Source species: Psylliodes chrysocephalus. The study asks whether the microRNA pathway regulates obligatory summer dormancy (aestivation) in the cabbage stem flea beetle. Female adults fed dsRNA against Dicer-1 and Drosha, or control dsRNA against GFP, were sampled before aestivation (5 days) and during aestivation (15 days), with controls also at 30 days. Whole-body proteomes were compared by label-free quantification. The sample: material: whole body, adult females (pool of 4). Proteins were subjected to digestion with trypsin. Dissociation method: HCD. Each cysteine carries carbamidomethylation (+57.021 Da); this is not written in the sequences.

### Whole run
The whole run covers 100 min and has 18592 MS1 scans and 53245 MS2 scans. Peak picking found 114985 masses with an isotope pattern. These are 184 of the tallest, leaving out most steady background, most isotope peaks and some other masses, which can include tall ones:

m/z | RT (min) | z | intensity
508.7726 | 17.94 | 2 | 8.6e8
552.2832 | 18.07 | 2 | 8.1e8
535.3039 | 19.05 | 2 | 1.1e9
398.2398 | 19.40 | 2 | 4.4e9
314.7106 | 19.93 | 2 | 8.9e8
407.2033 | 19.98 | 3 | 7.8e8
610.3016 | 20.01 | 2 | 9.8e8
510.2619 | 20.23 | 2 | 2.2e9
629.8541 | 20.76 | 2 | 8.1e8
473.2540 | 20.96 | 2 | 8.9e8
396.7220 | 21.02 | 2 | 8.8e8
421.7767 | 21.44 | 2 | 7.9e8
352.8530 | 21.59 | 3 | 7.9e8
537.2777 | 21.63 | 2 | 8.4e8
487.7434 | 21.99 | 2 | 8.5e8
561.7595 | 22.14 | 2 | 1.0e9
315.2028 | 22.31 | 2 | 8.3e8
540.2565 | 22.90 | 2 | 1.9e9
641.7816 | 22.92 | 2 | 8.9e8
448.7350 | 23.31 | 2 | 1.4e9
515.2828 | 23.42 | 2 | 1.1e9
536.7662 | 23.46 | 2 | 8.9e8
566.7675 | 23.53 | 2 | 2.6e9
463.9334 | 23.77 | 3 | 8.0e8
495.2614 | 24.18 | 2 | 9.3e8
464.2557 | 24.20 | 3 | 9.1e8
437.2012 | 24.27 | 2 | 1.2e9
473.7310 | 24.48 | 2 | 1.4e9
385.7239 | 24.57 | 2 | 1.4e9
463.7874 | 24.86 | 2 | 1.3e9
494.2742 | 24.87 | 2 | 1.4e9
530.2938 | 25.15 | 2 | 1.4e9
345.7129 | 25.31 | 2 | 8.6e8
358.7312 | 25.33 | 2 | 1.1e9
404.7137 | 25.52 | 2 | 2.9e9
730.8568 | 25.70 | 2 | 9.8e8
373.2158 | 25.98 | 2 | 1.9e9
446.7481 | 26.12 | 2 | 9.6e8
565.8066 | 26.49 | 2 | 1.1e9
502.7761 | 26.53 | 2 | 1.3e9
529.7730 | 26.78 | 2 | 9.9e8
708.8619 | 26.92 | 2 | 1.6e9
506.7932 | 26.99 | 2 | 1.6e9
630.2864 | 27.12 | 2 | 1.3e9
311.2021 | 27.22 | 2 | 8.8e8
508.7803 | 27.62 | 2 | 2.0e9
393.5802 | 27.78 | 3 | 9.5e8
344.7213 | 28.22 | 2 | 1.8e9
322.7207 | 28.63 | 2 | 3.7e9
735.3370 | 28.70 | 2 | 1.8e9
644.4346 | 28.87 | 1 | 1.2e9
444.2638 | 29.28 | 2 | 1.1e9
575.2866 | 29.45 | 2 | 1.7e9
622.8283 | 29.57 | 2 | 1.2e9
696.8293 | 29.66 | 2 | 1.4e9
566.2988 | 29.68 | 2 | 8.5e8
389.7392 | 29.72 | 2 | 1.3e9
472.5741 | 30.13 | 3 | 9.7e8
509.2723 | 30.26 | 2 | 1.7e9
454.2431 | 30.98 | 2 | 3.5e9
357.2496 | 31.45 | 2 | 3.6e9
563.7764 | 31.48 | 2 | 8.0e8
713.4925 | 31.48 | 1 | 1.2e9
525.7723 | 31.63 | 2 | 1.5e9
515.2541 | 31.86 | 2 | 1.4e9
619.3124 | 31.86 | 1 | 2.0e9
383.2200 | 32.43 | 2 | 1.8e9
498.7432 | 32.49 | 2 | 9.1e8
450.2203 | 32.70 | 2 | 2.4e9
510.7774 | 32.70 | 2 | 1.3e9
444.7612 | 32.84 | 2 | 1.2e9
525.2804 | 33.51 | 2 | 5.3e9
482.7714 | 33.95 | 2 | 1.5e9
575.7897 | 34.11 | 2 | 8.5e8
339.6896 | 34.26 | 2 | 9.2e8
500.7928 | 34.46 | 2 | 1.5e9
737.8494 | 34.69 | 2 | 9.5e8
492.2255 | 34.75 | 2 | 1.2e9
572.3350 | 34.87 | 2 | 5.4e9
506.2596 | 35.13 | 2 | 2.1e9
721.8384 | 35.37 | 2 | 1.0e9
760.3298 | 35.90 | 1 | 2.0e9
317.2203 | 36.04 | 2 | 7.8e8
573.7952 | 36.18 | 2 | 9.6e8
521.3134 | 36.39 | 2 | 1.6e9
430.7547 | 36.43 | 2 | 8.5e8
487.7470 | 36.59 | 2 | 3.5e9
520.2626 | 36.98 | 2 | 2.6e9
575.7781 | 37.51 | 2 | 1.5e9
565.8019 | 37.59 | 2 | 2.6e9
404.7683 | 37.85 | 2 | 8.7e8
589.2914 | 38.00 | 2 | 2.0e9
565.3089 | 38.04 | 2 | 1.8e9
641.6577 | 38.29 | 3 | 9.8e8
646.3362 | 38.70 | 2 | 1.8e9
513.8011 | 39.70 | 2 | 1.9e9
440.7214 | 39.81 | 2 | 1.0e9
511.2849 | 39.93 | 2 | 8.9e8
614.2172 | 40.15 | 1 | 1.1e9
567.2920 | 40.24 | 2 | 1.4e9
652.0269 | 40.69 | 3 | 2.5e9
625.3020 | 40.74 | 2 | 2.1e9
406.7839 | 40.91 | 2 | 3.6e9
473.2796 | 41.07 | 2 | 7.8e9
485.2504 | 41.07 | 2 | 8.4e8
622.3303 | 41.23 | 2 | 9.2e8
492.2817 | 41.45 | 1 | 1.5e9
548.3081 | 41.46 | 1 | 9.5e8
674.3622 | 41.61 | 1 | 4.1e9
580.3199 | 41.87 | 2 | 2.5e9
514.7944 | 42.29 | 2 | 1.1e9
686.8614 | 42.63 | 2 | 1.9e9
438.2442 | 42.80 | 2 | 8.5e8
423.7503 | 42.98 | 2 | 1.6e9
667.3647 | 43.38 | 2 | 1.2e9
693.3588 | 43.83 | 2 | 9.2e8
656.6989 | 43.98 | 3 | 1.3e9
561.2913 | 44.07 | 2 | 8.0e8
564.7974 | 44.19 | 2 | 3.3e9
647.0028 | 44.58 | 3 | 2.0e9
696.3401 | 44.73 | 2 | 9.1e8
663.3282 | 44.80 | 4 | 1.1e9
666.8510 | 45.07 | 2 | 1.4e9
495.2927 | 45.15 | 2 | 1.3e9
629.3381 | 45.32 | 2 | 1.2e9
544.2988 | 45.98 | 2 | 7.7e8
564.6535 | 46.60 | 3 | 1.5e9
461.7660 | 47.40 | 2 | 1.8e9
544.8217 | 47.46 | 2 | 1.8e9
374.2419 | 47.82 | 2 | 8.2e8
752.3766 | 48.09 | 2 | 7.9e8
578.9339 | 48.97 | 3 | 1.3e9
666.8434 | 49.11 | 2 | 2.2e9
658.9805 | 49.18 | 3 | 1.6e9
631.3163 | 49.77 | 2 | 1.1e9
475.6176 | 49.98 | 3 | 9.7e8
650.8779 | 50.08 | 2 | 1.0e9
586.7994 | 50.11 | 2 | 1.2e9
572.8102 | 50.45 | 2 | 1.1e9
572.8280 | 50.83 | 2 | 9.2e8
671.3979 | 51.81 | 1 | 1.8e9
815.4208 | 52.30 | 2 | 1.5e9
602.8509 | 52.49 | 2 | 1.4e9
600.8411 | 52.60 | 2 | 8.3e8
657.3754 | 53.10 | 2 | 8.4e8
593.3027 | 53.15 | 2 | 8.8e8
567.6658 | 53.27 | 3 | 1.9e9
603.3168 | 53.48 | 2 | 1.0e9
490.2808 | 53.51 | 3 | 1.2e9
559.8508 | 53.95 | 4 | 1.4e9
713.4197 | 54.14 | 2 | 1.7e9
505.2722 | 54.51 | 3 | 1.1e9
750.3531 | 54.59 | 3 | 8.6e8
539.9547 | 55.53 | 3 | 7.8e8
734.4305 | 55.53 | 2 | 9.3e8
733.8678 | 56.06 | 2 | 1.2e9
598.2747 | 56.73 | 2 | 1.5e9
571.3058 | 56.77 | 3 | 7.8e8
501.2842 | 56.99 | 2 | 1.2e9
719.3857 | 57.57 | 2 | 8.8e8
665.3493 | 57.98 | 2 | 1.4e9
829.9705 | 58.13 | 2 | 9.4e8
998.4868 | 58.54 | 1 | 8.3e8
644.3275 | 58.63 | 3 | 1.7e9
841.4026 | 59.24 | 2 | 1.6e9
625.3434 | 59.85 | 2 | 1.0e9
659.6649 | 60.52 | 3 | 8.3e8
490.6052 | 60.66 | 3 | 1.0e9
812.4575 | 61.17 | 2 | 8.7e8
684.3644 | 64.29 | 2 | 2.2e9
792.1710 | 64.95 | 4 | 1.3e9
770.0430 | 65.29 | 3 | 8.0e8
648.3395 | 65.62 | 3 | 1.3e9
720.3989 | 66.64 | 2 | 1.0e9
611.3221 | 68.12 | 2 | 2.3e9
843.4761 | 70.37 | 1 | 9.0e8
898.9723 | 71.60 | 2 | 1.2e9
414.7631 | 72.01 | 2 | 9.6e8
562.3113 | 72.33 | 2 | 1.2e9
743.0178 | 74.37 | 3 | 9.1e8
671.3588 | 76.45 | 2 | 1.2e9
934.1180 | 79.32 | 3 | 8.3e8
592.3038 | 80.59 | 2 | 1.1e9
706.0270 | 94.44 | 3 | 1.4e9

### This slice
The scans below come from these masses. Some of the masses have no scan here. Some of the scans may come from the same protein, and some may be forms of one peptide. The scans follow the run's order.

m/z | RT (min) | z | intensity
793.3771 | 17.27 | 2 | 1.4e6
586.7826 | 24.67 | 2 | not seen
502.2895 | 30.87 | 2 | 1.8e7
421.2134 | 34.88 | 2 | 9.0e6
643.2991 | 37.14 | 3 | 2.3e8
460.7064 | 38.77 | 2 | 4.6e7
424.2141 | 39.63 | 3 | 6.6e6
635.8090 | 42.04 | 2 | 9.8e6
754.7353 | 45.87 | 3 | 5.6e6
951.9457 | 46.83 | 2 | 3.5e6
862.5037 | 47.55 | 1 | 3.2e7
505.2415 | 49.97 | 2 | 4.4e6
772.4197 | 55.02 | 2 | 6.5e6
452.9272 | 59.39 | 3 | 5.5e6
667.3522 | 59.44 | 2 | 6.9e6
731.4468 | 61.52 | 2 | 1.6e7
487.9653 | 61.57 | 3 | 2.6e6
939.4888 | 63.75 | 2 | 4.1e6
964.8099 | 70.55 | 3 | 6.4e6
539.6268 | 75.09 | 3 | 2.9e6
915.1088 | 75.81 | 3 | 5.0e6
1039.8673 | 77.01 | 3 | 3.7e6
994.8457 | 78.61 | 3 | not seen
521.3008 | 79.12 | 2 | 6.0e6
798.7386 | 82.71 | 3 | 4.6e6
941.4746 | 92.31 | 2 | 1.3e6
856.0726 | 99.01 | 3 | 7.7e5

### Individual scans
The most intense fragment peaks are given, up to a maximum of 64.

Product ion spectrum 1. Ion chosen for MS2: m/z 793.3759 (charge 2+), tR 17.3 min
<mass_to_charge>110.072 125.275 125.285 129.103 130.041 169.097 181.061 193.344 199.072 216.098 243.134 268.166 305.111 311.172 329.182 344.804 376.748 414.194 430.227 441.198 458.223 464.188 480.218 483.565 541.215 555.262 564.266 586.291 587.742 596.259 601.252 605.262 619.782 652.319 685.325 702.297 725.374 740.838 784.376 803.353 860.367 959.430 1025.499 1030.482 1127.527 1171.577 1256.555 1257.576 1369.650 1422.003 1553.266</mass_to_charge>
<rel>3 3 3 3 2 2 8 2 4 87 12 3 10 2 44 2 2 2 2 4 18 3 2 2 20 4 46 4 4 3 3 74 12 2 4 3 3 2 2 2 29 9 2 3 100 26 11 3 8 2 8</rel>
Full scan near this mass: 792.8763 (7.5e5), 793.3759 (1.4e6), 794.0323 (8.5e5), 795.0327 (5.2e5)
Putative peptide: SQLEPAVGTTHCER via the M+1 peak - 99%
From: Chitin-binding type-2 domain-containing protein (PSYICH_LOCUS14834, A0A9P0GFN5)
Peak labels: 110.072 imm(H) | 169.097 int PA | 199.072 b2-NH3 | 216.098 b2 | 243.134 int LE | 268.166 int PAV | 311.172 b3-H2O | 329.182 b3 | 430.227 a4 | 441.198 b4-NH3 | 458.223 b4 | 464.188 y3 | 480.218 y8 2+ | 555.262 y10-H2O 2+ | 564.266 y10 2+ | 601.252 y4 | 619.782 y11-H2O 2+ | 685.325 y12 2+ | 702.297 y5 | 725.374 b7 | 740.838 y13-NH3 2+ | 784.376 precursor-NH3 2+ | 803.353 y6 | 860.367 y7 | 959.430 y8 | 1030.482 y9 | 1127.527 y10 | 1256.555 y11 | 1369.650 y12

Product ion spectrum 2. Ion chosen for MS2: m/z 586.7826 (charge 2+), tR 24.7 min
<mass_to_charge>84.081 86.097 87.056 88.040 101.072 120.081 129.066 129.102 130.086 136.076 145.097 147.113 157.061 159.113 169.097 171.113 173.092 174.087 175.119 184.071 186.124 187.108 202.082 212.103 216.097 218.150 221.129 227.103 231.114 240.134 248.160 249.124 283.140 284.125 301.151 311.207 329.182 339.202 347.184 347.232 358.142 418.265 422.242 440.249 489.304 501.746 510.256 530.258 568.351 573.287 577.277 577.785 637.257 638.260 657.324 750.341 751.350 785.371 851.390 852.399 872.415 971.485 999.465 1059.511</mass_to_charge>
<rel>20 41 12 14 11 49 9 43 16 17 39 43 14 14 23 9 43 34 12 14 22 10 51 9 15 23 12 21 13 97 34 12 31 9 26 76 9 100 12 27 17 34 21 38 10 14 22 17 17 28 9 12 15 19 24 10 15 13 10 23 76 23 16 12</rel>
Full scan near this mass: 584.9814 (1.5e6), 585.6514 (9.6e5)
Putative peptide: NSVSQFYEAK - 99%
From: Uncharacterized protein (PSYICH_LOCUS6205, A0A9P0CNB5)
Peak labels: 84.081 imm(K-NH3) | 87.056 a1 | 101.072 imm(Q) | 120.081 imm(F) | 129.102 y1-H2O | 130.086 y1-NH3 | 136.076 imm(Y) | 147.113 y1 | 174.087 a2 | 184.071 b2-H2O | 202.082 b2 | 218.150 y2 | 283.140 b3-H2O | 284.125 b3-NH3 | 301.151 b3 | 329.182 y3-H2O | 510.256 y4 | 657.324 y5 | 872.415 y7 | 971.485 y8

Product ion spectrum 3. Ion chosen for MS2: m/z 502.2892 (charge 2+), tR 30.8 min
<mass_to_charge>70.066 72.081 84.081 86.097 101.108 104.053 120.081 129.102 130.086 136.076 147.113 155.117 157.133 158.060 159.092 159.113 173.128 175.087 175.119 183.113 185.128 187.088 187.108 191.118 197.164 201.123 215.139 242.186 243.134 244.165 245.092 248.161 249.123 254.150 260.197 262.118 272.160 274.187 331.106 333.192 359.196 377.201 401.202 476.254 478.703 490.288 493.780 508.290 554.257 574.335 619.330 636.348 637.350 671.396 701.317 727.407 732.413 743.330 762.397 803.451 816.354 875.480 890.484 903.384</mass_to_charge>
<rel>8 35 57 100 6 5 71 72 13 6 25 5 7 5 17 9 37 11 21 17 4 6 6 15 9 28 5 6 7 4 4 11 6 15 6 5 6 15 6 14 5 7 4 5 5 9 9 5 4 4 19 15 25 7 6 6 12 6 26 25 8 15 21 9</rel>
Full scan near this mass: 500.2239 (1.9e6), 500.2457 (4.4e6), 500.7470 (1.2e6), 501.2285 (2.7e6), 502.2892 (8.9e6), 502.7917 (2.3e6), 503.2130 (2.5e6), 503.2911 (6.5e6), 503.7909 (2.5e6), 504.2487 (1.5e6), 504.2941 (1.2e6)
Putative peptide: LSALEIETK - 99%
From: Acyl-CoA synthetase family member 3, mitochondrial (PSYICH_LOCUS14897, A0A9P0GLV9)
Peak labels: 84.081 imm(K-NH3) | 86.097 imm(L/I) | 101.108 imm(K) | 129.102 y1-H2O | 130.086 y1-NH3 | 147.113 y1 | 173.128 a2 | 183.113 b2-H2O | 201.123 b2 | 244.165 a3 | 248.161 y2 | 254.150 b3-H2O | 272.160 b3 | 359.196 y3-H2O | 377.201 y3 | 401.202 int SALE | 490.288 y4 | 619.330 y5 | 732.413 y6 | 803.451 y7 | 890.484 y8

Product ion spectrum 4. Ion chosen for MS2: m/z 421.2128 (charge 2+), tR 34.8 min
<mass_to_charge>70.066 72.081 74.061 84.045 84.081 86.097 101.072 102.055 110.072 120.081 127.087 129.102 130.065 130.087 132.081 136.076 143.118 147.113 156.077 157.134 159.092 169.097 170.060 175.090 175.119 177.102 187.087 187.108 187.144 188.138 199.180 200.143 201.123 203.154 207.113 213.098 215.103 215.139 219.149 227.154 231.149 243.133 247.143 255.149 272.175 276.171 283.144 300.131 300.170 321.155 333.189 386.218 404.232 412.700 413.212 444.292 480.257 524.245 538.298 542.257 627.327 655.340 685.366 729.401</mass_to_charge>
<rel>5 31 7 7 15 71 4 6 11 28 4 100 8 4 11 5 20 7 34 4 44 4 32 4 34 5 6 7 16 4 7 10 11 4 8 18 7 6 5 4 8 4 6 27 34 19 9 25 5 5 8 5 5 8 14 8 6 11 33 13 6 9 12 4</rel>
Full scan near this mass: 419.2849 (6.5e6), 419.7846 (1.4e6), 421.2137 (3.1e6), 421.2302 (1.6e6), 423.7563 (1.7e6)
Putative peptide: WLEISGH - 99%
From: Acyl-CoA synthetase family member 3, mitochondrial (PSYICH_LOCUS14897, A0A9P0GLV9)
Peak labels: 84.045 imm(E-H2O) | 86.097 imm(L/I) | 102.055 imm(E) | 110.072 imm(H) | 156.077 y1 | 159.092 imm(W) | 207.113 y4 2+ | 213.098 y2 | 272.175 a2 | 300.131 y3 | 300.170 b2 | 412.700 precursor-NH3 2+ | 413.212 y4 | 524.245 y5-H2O | 542.257 y5 | 655.340 y6

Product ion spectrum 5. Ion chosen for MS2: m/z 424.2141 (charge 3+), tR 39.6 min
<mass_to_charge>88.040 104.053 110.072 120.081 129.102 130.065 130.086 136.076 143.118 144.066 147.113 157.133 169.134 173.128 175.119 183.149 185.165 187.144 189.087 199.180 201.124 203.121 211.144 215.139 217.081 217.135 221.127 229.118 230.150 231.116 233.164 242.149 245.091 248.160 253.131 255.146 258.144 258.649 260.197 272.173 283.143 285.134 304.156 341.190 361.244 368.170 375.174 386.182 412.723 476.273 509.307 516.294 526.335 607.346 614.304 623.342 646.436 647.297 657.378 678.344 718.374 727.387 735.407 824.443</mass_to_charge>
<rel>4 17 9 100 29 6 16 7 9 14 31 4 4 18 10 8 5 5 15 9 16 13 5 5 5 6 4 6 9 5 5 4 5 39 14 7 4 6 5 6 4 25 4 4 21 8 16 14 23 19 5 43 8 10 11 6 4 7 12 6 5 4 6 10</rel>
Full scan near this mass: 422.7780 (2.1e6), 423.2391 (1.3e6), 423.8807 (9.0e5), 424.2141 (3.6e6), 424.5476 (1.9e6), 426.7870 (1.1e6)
Putative peptide: DTMVPLSWGHK - 95%
From: palmitoyl-protein hydrolase (PSYICH_LOCUS3256, A0A9P0CLJ5)
Peak labels: 88.040 a1 | 104.053 imm(M) | 110.072 imm(H) | 129.102 y1-H2O | 130.086 y1-NH3 | 147.113 y1 | 189.087 a2 | 217.081 b2 | 341.190 y3 | 412.723 y7 2+ | 614.304 y5 | 727.387 y6 | 824.443 y7
Likely co-fragmented peptide: FHTFNFDITK [z=3] - 248.160 y2 | 285.134 b2 | 361.244 y3 | 386.182 b3 | 476.273 y4 | 623.342 y5

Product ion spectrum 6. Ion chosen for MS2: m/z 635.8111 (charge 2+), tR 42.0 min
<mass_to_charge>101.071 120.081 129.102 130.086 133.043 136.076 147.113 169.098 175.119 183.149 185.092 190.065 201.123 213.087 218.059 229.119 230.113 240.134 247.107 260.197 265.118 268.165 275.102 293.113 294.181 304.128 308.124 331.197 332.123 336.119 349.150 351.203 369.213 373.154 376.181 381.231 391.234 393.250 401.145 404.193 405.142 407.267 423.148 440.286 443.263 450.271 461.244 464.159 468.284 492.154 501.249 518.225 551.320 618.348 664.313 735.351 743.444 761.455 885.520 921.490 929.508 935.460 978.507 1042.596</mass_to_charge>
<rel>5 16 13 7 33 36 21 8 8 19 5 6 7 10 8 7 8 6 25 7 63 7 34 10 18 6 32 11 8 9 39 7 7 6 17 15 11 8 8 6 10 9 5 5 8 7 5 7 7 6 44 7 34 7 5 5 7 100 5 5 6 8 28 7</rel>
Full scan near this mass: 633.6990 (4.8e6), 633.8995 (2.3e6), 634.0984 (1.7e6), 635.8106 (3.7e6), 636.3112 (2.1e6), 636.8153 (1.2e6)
Putative peptide: EYGCPIGTVFK - 99%
From: Chitin-binding type-2 domain-containing protein (PSYICH_LOCUS14834, A0A9P0GFN5)
Peak labels: 120.081 imm(F) | 129.102 y1-H2O | 130.086 y1-NH3 | 133.043 imm(C(cam)) | 136.076 imm(Y) | 147.113 y1 | 190.065 int GC-CO | 201.123 int TV | 218.059 int GC | 265.118 a2 | 268.165 int PIG | 275.102 b2-H2O | 293.113 b2 | 294.181 y2 | 332.123 b3-H2O | 369.213 int PIGT | 381.231 y7 2+ | 393.250 y3 | 461.244 y8 2+ | 468.284 int PIGTV | 492.154 b4-H2O | 551.320 y5 | 743.444 y7-H2O | 761.455 y7 | 921.490 y8 | 978.507 y9

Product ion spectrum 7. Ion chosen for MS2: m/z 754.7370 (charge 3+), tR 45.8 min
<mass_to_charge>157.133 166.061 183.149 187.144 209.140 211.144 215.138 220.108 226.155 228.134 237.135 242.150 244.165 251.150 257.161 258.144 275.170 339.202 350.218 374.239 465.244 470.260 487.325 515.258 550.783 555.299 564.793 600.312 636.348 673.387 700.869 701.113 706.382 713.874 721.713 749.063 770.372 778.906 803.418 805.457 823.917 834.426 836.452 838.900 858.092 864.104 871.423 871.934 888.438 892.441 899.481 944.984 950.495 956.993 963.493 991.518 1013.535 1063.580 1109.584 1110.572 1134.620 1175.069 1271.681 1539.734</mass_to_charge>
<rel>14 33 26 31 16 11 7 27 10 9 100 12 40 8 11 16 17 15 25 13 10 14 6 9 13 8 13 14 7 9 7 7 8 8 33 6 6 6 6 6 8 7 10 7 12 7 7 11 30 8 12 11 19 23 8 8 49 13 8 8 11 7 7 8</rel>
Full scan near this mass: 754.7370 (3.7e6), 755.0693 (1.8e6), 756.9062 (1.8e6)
Putative peptide: VHLDIQVGEHAINYGEIVQK - 99%
From: GOLD domain-containing protein (PSYICH_LOCUS6329, A0A9P0CWM2)
Peak labels: 209.140 a2 | 228.134 int QV | 237.135 b2 | 242.150 int IQ | 244.165 y4 2+ | 251.150 int HL | 257.161 y2-H2O | 258.144 y2-NH3 | 275.170 y2 | 350.218 b3 | 374.239 y3 | 465.244 b4 | 470.260 int LDIQ | 487.325 y4 | 564.793 b10 2+ | 600.312 b11 2+ | 636.348 y11 2+ | 673.387 y6 | 700.869 y12 2+ | 706.382 b6 | 713.874 b13 2+ | 721.713 y19 3+ | 749.063 precursor-NH3 3+ | 778.906 y14 2+ | 805.457 b7 | 823.917 b15 2+ | 834.426 y15-NH3 2+ | 836.452 y7 | 888.438 b16 2+ | 899.481 y16 2+ | 944.984 b17 2+ | 950.495 y8 | 956.993 y17 2+ | 991.518 b9 | 1013.535 y18 2+ | 1063.580 y9 | 1110.572 b10-H2O | 1134.620 y10 | 1271.681 y11

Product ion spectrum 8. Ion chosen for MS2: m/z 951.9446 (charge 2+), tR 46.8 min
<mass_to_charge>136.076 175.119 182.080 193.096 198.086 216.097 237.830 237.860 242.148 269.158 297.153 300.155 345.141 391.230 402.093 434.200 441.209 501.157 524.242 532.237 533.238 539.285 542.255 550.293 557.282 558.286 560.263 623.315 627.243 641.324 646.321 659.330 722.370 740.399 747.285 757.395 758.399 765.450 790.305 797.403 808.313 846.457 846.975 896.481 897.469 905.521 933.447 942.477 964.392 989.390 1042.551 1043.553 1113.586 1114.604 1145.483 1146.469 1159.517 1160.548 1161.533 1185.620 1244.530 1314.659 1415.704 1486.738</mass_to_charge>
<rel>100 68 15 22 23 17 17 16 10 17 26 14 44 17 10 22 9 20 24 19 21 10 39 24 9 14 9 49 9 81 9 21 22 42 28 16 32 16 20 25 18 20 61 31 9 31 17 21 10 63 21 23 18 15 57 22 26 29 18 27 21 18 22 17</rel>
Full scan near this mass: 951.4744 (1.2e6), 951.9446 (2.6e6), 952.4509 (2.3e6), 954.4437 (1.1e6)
Putative peptide: GGTVSGTVVGVGGQGGSSGGYY - 90%
From: Sushi domain-containing protein (PSYICH_LOCUS70, A0A9P0CID1)
Peak labels: 136.076 imm(Y) | 182.080 y1 | 198.086 b3-H2O | 216.097 b3 | 297.153 b4-H2O | 345.141 y2 | 441.209 b6-H2O | 542.255 b7-H2O | 560.263 b7 | 641.324 b8-H2O | 659.330 b8 | 747.285 y8 | 758.399 b9 | 797.403 b10-H2O | 896.481 b11-H2O | 989.390 y11 | 1145.483 y13 | 1244.530 y14

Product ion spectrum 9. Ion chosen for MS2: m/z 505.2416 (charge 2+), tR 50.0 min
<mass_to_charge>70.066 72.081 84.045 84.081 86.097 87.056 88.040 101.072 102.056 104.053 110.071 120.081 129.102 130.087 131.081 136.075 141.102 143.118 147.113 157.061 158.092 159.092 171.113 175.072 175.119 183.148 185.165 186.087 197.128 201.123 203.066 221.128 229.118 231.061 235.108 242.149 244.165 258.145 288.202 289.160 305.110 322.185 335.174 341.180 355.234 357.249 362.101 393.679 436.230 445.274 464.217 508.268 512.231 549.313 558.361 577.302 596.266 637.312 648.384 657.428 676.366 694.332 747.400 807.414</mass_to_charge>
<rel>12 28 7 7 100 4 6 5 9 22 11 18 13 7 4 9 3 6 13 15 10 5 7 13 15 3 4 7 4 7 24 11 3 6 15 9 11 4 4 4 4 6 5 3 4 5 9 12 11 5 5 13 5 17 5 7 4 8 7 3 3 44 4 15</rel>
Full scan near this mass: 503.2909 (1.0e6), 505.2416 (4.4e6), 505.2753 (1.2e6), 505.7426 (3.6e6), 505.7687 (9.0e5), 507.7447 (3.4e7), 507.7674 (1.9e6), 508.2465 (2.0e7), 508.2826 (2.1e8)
Putative peptide: SDLGEWFR - 99%
From: Derlin (PSYICH_LOCUS2640, A0A9P0G952)
Peak labels: 84.045 imm(E-H2O) | 86.097 imm(L/I) | 88.040 imm(D) | 102.056 imm(E) | 120.081 imm(F) | 143.118 int LG-CO | 158.092 y1-NH3 | 159.092 imm(W) | 171.113 int LG | 175.072 a2 | 175.119 y1 | 201.123 int DL-CO | 203.066 b2 | 229.118 int DL | 322.185 y2 | 508.268 y3 | 637.312 y4 | 694.332 y5 | 807.414 y6

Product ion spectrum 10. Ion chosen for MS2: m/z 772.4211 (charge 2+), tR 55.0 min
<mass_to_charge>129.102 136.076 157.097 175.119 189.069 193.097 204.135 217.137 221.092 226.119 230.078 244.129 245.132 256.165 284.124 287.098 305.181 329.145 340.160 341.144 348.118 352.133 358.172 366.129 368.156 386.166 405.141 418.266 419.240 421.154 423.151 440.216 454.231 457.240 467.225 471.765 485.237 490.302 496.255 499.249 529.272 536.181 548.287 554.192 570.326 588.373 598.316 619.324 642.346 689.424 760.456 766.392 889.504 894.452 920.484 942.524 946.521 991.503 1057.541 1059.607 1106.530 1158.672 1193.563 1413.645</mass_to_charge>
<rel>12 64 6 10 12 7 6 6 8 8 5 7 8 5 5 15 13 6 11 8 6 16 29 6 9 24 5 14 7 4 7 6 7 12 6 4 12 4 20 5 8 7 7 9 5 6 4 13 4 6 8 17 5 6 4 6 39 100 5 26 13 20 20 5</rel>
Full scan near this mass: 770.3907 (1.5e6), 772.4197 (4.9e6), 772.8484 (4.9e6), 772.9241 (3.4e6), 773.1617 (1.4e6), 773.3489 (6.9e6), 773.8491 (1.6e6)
Putative peptide: GGDGVVLGEATGIITGK - 99%
From: Sushi domain-containing protein (PSYICH_LOCUS70, A0A9P0CID1)
Peak labels: 129.102 y1-H2O | 204.135 y2 | 230.078 b3 | 256.165 int GVV | 287.098 b4 | 305.181 y3 | 329.145 int GDGV | 358.172 a5 | 368.156 b5-H2O | 386.166 b5 | 418.266 y4 | 457.240 a6 | 467.225 b6-H2O | 485.237 b6 | 570.326 a7 | 588.373 y6 | 598.316 b7 | 689.424 y7 | 760.456 y8 | 889.504 y9 | 946.521 y10 | 1059.607 y11 | 1158.672 y12

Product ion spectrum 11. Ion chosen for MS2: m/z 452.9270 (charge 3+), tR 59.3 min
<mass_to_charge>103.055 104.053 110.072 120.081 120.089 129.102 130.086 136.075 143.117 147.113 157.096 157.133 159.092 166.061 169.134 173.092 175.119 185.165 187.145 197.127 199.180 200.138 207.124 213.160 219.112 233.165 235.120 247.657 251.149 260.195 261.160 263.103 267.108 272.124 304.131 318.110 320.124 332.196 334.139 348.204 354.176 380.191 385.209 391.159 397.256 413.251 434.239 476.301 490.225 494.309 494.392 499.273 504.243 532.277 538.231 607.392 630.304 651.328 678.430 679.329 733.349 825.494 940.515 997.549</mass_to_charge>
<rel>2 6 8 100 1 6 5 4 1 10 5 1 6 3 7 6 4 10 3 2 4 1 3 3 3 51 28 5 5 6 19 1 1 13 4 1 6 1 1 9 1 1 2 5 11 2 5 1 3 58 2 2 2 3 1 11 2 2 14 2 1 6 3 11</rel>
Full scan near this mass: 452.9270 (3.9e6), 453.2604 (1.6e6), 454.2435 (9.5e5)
Putative peptide: FLVGDFALPHIK - 99%
From: palmitoyl-protein hydrolase (PSYICH_LOCUS3256, A0A9P0CLJ5)
Peak labels: 110.072 imm(H) | 120.081 imm(F) | 129.102 y1-H2O | 130.086 y1-NH3 | 147.113 y1 | 157.096 int VG | 185.165 int LV-CO | 207.124 int PH-CO | 213.160 int LV | 219.112 int FA | 233.165 a2 | 235.120 int PH | 247.657 y4 2+ | 251.149 int HI | 260.195 y2 | 261.160 b2 | 263.103 int DF | 272.124 int VGD | 320.124 int GDF | 332.196 int FAL | 334.139 int DFA | 348.204 int LPH | 385.209 int LVGD | 391.159 int GDFA | 397.256 y3 | 413.251 y7 2+ | 476.301 y4-H2O | 494.309 y4 | 499.273 y9 2+ | 532.277 b5 | 607.392 y5 | 678.430 y6 | 825.494 y7 | 940.515 y8 | 997.549 y9

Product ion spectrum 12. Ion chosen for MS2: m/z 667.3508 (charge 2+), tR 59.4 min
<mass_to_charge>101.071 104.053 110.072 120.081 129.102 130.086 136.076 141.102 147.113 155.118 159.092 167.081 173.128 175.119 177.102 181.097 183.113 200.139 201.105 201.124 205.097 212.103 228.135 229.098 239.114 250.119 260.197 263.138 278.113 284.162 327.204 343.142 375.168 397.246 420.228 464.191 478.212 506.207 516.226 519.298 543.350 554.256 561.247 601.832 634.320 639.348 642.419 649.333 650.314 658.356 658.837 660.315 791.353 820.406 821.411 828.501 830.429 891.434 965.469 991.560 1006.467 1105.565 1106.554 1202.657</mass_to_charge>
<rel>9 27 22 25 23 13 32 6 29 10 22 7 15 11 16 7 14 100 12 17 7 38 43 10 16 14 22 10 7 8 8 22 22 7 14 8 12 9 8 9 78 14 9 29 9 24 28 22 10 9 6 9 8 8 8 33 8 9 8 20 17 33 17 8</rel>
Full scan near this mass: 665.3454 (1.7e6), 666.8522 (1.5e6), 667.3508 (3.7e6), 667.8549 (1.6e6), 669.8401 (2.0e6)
Putative peptide: MPNYWVPSVLK - 99%
From: Acyl-CoA synthetase family member 3, mitochondrial (PSYICH_LOCUS14897, A0A9P0GLV9)
Peak labels: 104.053 imm(M) | 129.102 y1-H2O | 130.086 y1-NH3 | 136.076 imm(Y) | 147.113 y1 | 159.092 imm(W) | 201.105 a2 | 229.098 b2 | 260.197 y2 | 284.162 int VPS | 343.142 b3 | 375.168 int PNY | 397.246 int PSVL | 464.191 int NYW | 478.212 a4 | 506.207 b4 | 543.350 y5 | 561.247 int PNYW | 601.832 y10 2+ | 642.419 y6 | 658.837 precursor-NH3 2+ | 660.315 int PNYWV | 791.353 b6 | 828.501 y7 | 991.560 y8 | 1202.657 y10

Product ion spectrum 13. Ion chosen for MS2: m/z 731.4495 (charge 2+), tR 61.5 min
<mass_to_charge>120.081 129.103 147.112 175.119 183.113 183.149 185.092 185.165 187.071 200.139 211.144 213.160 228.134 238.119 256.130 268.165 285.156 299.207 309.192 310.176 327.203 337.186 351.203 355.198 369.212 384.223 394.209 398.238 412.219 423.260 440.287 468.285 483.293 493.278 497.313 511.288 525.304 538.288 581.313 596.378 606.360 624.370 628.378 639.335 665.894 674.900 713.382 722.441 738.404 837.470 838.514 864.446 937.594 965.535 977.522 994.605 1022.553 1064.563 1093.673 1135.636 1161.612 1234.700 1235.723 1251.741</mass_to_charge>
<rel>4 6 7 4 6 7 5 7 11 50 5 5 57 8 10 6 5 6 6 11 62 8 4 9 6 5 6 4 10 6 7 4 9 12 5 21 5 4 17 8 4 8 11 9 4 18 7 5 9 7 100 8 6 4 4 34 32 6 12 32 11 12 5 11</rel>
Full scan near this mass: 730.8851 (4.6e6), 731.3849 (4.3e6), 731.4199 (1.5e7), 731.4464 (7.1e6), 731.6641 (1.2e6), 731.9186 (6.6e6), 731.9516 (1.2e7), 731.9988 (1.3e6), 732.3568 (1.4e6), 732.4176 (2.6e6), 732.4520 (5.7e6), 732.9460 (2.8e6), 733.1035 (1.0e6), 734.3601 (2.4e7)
Putative peptide: IPGTVGVPLPGVSIR - 90%
From: Acyl-CoA synthetase family member 3, mitochondrial (PSYICH_LOCUS14897, A0A9P0GLV9)
Peak labels: 175.119 y1 | 183.149 a2 | 211.144 b2 | 238.119 int PGT-H2O | 256.130 int PGT | 268.165 b3 | 351.203 b4-H2O | 355.198 int PGTV | 369.212 b4 | 412.219 int PGTVG | 440.287 a5 | 468.285 b5 | 511.288 int PGTVGV | 525.304 b6 | 596.378 a7 | 606.360 b7-H2O | 624.370 b7 | 628.378 y6 | 665.894 y14-H2O 2+ | 674.900 y14 2+ | 722.441 precursor-H2O 2+ | 838.514 y8 | 994.605 y10 | 1093.673 y11 | 1234.700 y13-NH3 | 1251.741 y13

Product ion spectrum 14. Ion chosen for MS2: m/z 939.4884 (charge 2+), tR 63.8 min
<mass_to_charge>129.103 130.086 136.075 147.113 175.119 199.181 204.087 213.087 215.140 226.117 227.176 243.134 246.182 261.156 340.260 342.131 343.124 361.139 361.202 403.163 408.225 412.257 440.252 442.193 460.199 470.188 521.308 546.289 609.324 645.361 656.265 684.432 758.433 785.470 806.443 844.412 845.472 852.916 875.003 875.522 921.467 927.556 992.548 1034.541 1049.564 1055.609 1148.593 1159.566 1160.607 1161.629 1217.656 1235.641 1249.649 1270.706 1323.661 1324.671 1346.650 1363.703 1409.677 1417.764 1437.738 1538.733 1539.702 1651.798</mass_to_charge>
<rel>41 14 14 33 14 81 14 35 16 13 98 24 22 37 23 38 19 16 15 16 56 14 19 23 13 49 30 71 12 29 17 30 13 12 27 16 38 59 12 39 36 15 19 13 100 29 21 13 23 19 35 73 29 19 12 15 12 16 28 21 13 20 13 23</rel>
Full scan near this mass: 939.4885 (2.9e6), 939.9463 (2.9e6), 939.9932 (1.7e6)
Putative peptide: IILECTNLDGEVIFNK - 99%
From: Acyl-CoA synthetase family member 3, mitochondrial (PSYICH_LOCUS14897, A0A9P0GLV9)
Peak labels: 129.103 y1-H2O | 130.086 y1-NH3 | 147.113 y1 | 199.181 a2 | 227.176 b2 | 261.156 y2 | 340.260 b3 | 403.163 int LEC | 408.225 y3 | 521.308 y4 | 806.443 y7 | 921.467 y8 | 1034.541 y9 | 1148.593 y10 | 1249.649 y11 | 1409.677 y12 | 1538.733 y13 | 1651.798 y14

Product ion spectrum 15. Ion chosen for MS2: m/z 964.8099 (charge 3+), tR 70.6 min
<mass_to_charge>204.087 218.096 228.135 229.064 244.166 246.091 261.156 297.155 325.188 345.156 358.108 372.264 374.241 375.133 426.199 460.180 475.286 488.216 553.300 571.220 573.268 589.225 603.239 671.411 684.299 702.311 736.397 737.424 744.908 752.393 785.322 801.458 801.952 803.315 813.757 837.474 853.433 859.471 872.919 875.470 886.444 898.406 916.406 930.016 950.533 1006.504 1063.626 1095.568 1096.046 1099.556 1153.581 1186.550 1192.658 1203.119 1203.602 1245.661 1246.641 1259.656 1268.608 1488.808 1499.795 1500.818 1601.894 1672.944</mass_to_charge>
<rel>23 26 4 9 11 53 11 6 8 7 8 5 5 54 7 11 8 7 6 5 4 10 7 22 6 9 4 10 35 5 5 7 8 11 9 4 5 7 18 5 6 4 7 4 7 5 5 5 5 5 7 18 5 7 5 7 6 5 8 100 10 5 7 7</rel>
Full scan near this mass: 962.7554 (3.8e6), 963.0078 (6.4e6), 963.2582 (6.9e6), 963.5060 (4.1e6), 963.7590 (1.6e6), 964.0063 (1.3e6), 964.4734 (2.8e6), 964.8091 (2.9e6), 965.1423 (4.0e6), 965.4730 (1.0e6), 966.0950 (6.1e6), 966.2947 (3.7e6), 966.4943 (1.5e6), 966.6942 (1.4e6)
Putative peptide: NMEIDVEDSWAIPAQELNVTTYKPK via the M+1 peak - 99%
From: Small ribosomal subunit protein uS10 domain-containing protein (PSYICH_LOCUS412, A0A9P0G5E6)
Peak labels: 218.096 a2 | 228.135 int LN | 229.064 b2-NH3 | 244.166 y2 | 246.091 b2 | 297.155 int PAQ | 345.156 int SWA | 358.108 b3-NH3 | 372.264 y3 | 375.133 b3 | 426.199 int PAQE | 460.180 int DSWA | 488.216 b4 | 603.239 b5 | 684.299 b6-H2O | 702.311 b6 | 736.397 y13-NH3 2+ | 737.424 y6 | 744.908 y13 2+ | 801.458 y14 2+ | 930.016 y16 2+ | 950.533 y8 | 1063.626 y9 | 1095.568 y19 2+ | 1192.658 y10 | 1488.808 y13 | 1601.894 y14 | 1672.944 y15

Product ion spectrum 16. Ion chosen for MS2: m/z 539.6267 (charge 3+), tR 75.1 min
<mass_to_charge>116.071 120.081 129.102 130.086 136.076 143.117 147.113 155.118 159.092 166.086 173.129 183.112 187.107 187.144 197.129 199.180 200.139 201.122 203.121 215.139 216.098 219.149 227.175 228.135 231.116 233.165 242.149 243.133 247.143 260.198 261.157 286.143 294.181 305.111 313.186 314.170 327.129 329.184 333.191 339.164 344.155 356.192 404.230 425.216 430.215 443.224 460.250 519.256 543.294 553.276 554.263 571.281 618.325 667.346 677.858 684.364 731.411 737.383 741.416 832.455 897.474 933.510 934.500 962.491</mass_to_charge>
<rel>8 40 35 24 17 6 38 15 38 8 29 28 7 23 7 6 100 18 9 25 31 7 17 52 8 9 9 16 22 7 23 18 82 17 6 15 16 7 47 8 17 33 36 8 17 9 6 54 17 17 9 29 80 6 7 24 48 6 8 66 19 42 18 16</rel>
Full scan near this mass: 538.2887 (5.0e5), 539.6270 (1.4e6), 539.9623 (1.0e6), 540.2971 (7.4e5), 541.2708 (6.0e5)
Putative peptide: NLQSQITTLVDAWK - 99%
From: Acyl-CoA synthetase family member 3, mitochondrial (PSYICH_LOCUS14897, A0A9P0GLV9)
Peak labels: 129.102 y1-H2O | 130.086 y1-NH3 | 147.113 y1 | 159.092 imm(W) | 187.144 int IT-CO | 197.129 int IT-H2O | 200.139 a2 | 215.139 int IT | 216.098 int QS | 228.135 b2 | 242.149 int LQ | 329.184 int LQS | 333.191 y2 | 339.164 b3-NH3 | 344.155 int QSQ | 356.192 b3 | 404.230 y3 | 425.216 b4-H2O | 443.224 b4 | 519.256 y4 | 553.276 b5-H2O | 554.263 b5-NH3 | 571.281 b5 | 618.325 y5 | 667.346 b6-NH3 | 684.364 b6 | 731.411 y6 | 832.455 y7 | 933.510 y8

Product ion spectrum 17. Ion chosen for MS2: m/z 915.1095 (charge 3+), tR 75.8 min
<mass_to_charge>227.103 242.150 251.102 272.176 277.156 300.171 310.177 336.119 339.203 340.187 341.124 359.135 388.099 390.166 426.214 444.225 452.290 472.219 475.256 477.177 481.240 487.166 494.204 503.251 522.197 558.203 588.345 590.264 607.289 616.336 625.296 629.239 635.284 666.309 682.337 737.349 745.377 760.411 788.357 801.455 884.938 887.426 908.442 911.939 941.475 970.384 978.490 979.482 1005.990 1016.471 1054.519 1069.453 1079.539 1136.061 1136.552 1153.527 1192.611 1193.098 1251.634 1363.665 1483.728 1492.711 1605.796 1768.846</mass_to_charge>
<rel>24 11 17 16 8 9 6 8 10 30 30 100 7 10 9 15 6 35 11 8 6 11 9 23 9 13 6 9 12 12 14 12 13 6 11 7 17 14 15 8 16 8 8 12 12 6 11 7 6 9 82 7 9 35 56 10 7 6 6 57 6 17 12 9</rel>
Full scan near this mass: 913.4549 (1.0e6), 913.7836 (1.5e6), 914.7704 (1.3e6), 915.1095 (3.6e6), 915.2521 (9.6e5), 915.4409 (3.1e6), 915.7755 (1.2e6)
Putative peptide: GDWIYPEIYLEPLHEVYGSGNYK via the M+1 peak - 99%
From: Uncharacterized protein (PSYICH_LOCUS6205, A0A9P0CNB5)
Peak labels: 227.103 int PE | 272.176 int WI-CO | 277.156 int IY | 300.171 int WI | 310.177 y2 | 340.187 int PEI | 341.124 b3-H2O | 359.135 b3 | 390.166 int YPE | 444.225 a4 | 472.219 b4 | 481.240 y4 | 503.251 int IYPE | 607.289 y6-H2O | 616.336 int PEIYL | 625.296 y6 | 635.284 b5 | 682.337 y12 2+ | 745.377 int PEIYLE | 788.357 y7 | 884.938 y15 2+ | 887.426 y8 | 941.475 y16 2+ | 1005.990 y17 2+ | 1016.471 y9 | 1054.519 y18 2+ | 1136.061 y19 2+ | 1153.527 y10 | 1192.611 y20 2+ | 1363.665 y12 | 1492.711 y13 | 1605.796 y14 | 1768.846 y15

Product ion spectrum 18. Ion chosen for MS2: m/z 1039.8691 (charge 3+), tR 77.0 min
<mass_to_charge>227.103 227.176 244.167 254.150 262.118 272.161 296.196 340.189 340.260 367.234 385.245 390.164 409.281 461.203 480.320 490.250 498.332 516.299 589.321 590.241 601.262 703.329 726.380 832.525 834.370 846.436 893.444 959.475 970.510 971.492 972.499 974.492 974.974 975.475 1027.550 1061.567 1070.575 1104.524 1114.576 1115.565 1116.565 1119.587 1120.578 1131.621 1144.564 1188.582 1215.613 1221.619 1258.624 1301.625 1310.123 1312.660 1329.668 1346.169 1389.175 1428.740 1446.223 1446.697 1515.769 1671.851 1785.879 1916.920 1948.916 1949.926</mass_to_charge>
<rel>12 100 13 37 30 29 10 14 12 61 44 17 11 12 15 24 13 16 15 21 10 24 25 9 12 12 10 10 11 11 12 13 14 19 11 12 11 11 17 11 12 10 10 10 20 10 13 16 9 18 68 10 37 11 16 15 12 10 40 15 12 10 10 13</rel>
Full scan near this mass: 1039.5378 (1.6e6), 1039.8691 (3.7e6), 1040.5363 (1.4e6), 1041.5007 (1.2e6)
Putative peptide: LLISAPEYAELMNGVSVNTSSTLHVLDDK via the M+1 peak - 99%
From: Acyl-CoA synthetase family member 3, mitochondrial (PSYICH_LOCUS14897, A0A9P0GLV9)
Peak labels: 227.103 int PE | 227.176 b2 | 254.150 int ISA-H2O | 272.161 int ISA | 340.260 b3 | 385.245 int LISA | 390.164 int PEY | 409.281 b4-H2O | 461.203 int APEY | 480.320 b5-H2O | 490.250 y4 | 498.332 b5 | 589.321 y5 | 703.329 int PEYAEL | 726.380 y6 | 893.444 y17 2+ | 1027.550 y9 | 1114.576 y10 | 1115.565 y21 2+ | 1188.582 y22-NH3 2+ | 1215.613 y11 | 1301.625 y24-NH3 2+ | 1310.123 y24 2+ | 1312.660 y12-NH3 | 1329.668 y12 | 1389.175 y26 2+ | 1428.740 y13 | 1515.769 y14 | 1671.851 y16 | 1785.879 y17 | 1916.920 y18

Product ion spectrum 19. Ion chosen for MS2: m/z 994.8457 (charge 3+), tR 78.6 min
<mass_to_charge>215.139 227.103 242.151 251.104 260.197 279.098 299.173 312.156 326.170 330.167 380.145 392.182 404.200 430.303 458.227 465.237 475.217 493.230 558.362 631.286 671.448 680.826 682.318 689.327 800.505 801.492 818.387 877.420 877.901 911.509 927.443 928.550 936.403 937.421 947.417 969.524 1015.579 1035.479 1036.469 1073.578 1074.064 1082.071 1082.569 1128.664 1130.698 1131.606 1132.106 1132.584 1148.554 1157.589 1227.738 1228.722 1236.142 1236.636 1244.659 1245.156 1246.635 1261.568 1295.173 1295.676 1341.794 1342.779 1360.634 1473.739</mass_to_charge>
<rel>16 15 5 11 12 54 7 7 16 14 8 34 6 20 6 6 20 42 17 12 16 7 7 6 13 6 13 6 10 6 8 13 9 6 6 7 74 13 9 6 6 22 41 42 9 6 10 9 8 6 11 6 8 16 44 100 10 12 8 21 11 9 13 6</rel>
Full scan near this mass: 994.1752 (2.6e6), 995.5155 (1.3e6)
Putative peptide: YDITPEVPEHEESLNVISQEIQGLIK via the M+2 peak - 90%; alternatively YDITPEVPEHEESLN[Deamidated]VISQEIQGLIK via the M+1 peak - 5%
From: palmitoyl-protein hydrolase (PSYICH_LOCUS3256, A0A9P0CLJ5)
Peak labels (best match): 215.139 int IT | 227.103 int PE | 242.151 int IQ | 251.104 a2 | 260.197 y2 | 279.098 b2 | 299.173 int IQG | 312.156 int DIT-H2O | 326.170 int PEV | 330.167 int DIT | 392.182 b3 | 430.303 y4 | 458.227 int ISQE | 465.237 a4 | 475.217 b4-H2O | 493.230 b4 | 558.362 y5 | 671.448 y6 | 689.327 int PEVPEH | 818.387 b7 | 928.550 y8 | 1015.579 y9 | 1082.071 y19 2+ | 1082.569 y19 2+ 13C | 1128.664 y10 | 1131.606 y20 2+ | 1132.106 y20 2+ 13C | 1227.738 y11 | 1236.142 y22-NH3 2+ | 1236.636 y22-NH3 2+ 13C | 1244.659 y22 2+ | 1245.156 y22 2+ 13C | 1295.173 y23 2+ | 1295.676 y23 2+ 13C

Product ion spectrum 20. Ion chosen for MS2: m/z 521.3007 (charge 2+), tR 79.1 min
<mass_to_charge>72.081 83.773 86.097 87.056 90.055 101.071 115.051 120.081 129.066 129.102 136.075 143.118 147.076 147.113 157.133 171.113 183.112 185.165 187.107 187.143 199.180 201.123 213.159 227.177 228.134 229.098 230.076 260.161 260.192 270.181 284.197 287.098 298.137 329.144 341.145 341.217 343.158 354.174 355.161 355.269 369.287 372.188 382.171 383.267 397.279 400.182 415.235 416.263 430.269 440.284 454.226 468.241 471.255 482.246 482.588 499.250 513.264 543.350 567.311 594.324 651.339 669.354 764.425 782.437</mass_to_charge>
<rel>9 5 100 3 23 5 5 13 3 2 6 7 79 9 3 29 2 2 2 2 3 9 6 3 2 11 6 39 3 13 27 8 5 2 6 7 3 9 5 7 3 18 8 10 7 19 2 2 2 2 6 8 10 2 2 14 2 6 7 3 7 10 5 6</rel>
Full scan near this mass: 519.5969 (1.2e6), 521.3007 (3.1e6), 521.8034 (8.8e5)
Putative peptide: GGDGLVIGIIGA - 99%
From: Sushi domain-containing protein (PSYICH_LOCUS70, A0A9P0CID1)
Peak labels: 72.081 imm(V) | 86.097 imm(L/I) | 87.056 a2 | 90.055 y1 | 115.051 b2 | 129.066 y2-H2O | 143.118 int GL-CO | 147.076 y2 | 171.113 int GL | 185.165 int LV-CO | 199.180 int II-CO | 213.159 int LV | 227.177 int II | 230.076 b3 | 260.161 y3 | 270.181 int GLV | 284.197 int IGI | 287.098 b4 | 341.217 int GIIG | 343.158 int GDGL | 372.188 a5 | 382.171 b5-H2O | 383.267 int GLVI | 397.279 int IGII | 400.182 b5 | 430.269 y5 | 471.255 a6 | 499.250 b6 | 543.350 y6 | 594.324 b7-H2O | 651.339 b8-H2O | 669.354 b8 | 764.425 b9-H2O | 782.437 b9

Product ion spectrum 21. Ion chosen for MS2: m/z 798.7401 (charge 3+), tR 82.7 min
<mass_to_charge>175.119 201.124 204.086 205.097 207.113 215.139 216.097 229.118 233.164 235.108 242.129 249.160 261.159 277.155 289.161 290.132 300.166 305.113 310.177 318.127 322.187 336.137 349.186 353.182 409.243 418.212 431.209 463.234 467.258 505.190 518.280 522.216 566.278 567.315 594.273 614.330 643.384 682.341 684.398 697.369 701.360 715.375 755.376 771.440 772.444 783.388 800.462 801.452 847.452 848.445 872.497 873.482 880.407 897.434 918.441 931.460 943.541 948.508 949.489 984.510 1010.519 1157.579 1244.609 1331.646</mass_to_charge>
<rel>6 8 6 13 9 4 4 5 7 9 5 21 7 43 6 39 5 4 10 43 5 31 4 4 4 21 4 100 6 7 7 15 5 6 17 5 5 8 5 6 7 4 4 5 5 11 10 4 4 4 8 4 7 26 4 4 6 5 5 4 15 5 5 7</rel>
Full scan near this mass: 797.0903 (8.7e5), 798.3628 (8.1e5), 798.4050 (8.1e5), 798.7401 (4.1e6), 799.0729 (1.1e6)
Putative peptide: FSPGLAGAFTLSSFLNTDSAVYK via the M+1 peak - 99%
From: palmitoyl-protein hydrolase (PSYICH_LOCUS3256, A0A9P0CLJ5)
Peak labels: 207.113 a2 | 235.108 b2 | 310.177 y2 | 409.243 y3 | 567.315 y5 | 682.341 y6 | 701.360 b8 | 783.388 y7 | 848.445 b9 | 880.407 y8-NH3 | 897.434 y8 | 931.460 b10-H2O | 949.489 b10 | 1010.519 y9 | 1157.579 y10 | 1244.609 y11 | 1331.646 y12

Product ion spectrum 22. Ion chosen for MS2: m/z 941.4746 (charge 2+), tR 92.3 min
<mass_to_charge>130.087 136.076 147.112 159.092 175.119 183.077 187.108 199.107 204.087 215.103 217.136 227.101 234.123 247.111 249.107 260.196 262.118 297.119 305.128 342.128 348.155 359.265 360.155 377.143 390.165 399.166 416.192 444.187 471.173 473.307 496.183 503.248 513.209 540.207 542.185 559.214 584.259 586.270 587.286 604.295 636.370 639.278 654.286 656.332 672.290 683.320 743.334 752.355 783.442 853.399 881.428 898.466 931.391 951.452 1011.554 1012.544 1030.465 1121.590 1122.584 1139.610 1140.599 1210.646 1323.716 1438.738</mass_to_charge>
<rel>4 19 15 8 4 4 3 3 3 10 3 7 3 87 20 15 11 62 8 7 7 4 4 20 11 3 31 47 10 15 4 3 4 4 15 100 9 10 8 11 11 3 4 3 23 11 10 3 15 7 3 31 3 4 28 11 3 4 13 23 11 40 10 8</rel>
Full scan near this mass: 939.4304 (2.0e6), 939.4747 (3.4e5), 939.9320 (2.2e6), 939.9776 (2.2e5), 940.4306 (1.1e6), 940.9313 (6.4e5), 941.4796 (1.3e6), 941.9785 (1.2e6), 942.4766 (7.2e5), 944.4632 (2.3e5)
Putative peptide: [Gln->pyro-Glu]-QANFDLAQLDFYNVLK - 99%
From: J domain-containing protein (PSYICH_LOCUS8408, A0A9P0GAP4)
Peak labels: 130.087 y1-NH3 | 136.076 imm(Y) | 147.112 y1 | 183.077 b2 | 234.123 int NF-CO | 260.196 y2 | 262.118 int NF | 297.119 b3 | 359.265 y3 | 377.143 int NFD | 416.192 a4 | 444.187 b4 | 473.307 y4 | 540.207 int DFYN | 542.185 b5-NH3 | 559.214 b5 | 636.370 y5 | 654.286 b6-H2O | 672.290 b6 | 743.334 b7 | 783.442 y6 | 898.466 y7 | 1011.554 y8 | 1121.590 y9-H2O | 1122.584 y9-NH3 | 1139.610 y9 | 1210.646 y10 | 1323.716 y11

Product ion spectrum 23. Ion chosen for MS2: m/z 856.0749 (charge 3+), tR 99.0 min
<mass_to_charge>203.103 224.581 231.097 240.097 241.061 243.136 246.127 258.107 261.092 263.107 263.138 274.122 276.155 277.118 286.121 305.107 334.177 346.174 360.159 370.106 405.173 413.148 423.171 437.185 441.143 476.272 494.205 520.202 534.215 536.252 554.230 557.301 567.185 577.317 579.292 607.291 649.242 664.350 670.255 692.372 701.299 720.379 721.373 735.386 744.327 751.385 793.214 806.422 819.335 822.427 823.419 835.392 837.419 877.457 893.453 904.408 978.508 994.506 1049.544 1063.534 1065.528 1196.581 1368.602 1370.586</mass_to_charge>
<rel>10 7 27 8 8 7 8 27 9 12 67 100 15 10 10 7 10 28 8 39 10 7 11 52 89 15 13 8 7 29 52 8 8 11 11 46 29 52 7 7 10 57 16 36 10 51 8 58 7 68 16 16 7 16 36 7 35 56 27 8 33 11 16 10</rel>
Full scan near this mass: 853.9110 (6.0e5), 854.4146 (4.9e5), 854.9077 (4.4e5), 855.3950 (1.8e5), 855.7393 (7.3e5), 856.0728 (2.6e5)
Putative peptide: no reliable match

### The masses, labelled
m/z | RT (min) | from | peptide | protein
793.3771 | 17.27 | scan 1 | SQLEPAVGTTHCER via the M+1 peak | Chitin-binding type-2 domain-containing protein (A0A9P0GFN5)
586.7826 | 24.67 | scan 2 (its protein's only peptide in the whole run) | NSVSQFYEAK | Uncharacterized protein (A0A9P0CNB5) (rests on one peptide)
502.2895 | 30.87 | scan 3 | LSALEIETK | Acyl-CoA synthetase family member 3, mitochondrial (A0A9P0GLV9)
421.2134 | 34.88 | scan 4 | WLEISGH | Acyl-CoA synthetase family member 3, mitochondrial (A0A9P0GLV9)
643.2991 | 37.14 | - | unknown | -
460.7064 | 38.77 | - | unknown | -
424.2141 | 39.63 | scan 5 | DTMVPLSWGHK | palmitoyl-protein hydrolase (A0A9P0CLJ5)
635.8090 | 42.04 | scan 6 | EYGCPIGTVFK | Chitin-binding type-2 domain-containing protein (A0A9P0GFN5)
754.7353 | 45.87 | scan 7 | VHLDIQVGEHAINYGEIVQK | GOLD domain-containing protein (A0A9P0CWM2)
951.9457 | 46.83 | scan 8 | GGTVSGTVVGVGGQGGSSGGYY | Sushi domain-containing protein (A0A9P0CID1)
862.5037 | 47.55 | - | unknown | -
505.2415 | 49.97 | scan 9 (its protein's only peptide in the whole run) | SDLGEWFR | Derlin (A0A9P0G952) (rests on one peptide)
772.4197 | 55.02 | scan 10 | GGDGVVLGEATGIITGK | Sushi domain-containing protein (A0A9P0CID1)
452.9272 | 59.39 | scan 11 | FLVGDFALPHIK | palmitoyl-protein hydrolase (A0A9P0CLJ5)
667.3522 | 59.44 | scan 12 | MPNYWVPSVLK | Acyl-CoA synthetase family member 3, mitochondrial (A0A9P0GLV9)
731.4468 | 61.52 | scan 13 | IPGTVGVPLPGVSIR | Acyl-CoA synthetase family member 3, mitochondrial (A0A9P0GLV9)
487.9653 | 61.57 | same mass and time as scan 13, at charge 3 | IPGTVGVPLPGVSIR | Acyl-CoA synthetase family member 3, mitochondrial (A0A9P0GLV9)
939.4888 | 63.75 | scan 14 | IILECTNLDGEVIFNK | Acyl-CoA synthetase family member 3, mitochondrial (A0A9P0GLV9)
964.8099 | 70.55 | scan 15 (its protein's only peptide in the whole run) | NMEIDVEDSWAIPAQELNVTTYKPK via the M+1 peak | Small ribosomal subunit protein uS10 domain-containing protein (A0A9P0G5E6) (rests on one peptide)
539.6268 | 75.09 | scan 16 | NLQSQITTLVDAWK | Acyl-CoA synthetase family member 3, mitochondrial (A0A9P0GLV9)
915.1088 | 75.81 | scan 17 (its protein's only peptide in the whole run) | GDWIYPEIYLEPLHEVYGSGNYK via the M+1 peak | Uncharacterized protein (A0A9P0CNB5) (rests on one peptide)
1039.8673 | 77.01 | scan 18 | LLISAPEYAELMNGVSVNTSSTLHVLDDK via the M+1 peak | Acyl-CoA synthetase family member 3, mitochondrial (A0A9P0GLV9)
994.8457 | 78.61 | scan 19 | YDITPEVPEHEESLNVISQEIQGLIK via the M+2 peak | palmitoyl-protein hydrolase (A0A9P0CLJ5)
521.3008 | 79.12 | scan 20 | GGDGLVIGIIGA | Sushi domain-containing protein (A0A9P0CID1)
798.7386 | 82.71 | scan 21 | FSPGLAGAFTLSSFLNTDSAVYK via the M+1 peak | palmitoyl-protein hydrolase (A0A9P0CLJ5)
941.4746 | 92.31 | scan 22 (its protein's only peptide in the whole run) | [Gln->pyro-Glu]-QANFDLAQLDFYNVLK | J domain-containing protein (A0A9P0GAP4) (rests on one peptide)
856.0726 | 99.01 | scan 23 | unknown | -

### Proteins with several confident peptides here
- Scans 1 and 6: 2 peptides of Chitin-binding type-2 domain-containing protein (PSYICH_LOCUS14834, A0A9P0GFN5). These scans cover residues 84-97 and 188-198 of its 270 residues.
- Scans 2 and 17: 2 peptides of Uncharacterized protein (PSYICH_LOCUS6205, A0A9P0CNB5). These scans cover residues 285-307 and 443-452 of its 475 residues.
- Scans 3, 4, 12, 13, 14, 16 and 18: 7 peptides of Acyl-CoA synthetase family member 3, mitochondrial (PSYICH_LOCUS14897, A0A9P0GLV9). These scans cover residues 133-161, 212-225, 342-348, 372-386, 399-414, 487-495 and 544-554 of its 577 residues.
- Scans 5, 11, 19 and 21: 4 peptides of palmitoyl-protein hydrolase (PSYICH_LOCUS3256, A0A9P0CLJ5). These scans cover residues 38-49, 75-100, 132-154 and 171-181 of its 230 residues.
- Scans 8, 10 and 20: 3 peptides of Sushi domain-containing protein (PSYICH_LOCUS70, A0A9P0CID1). These scans cover residues 148-164, 191-202 and 445-466 of its 674 residues.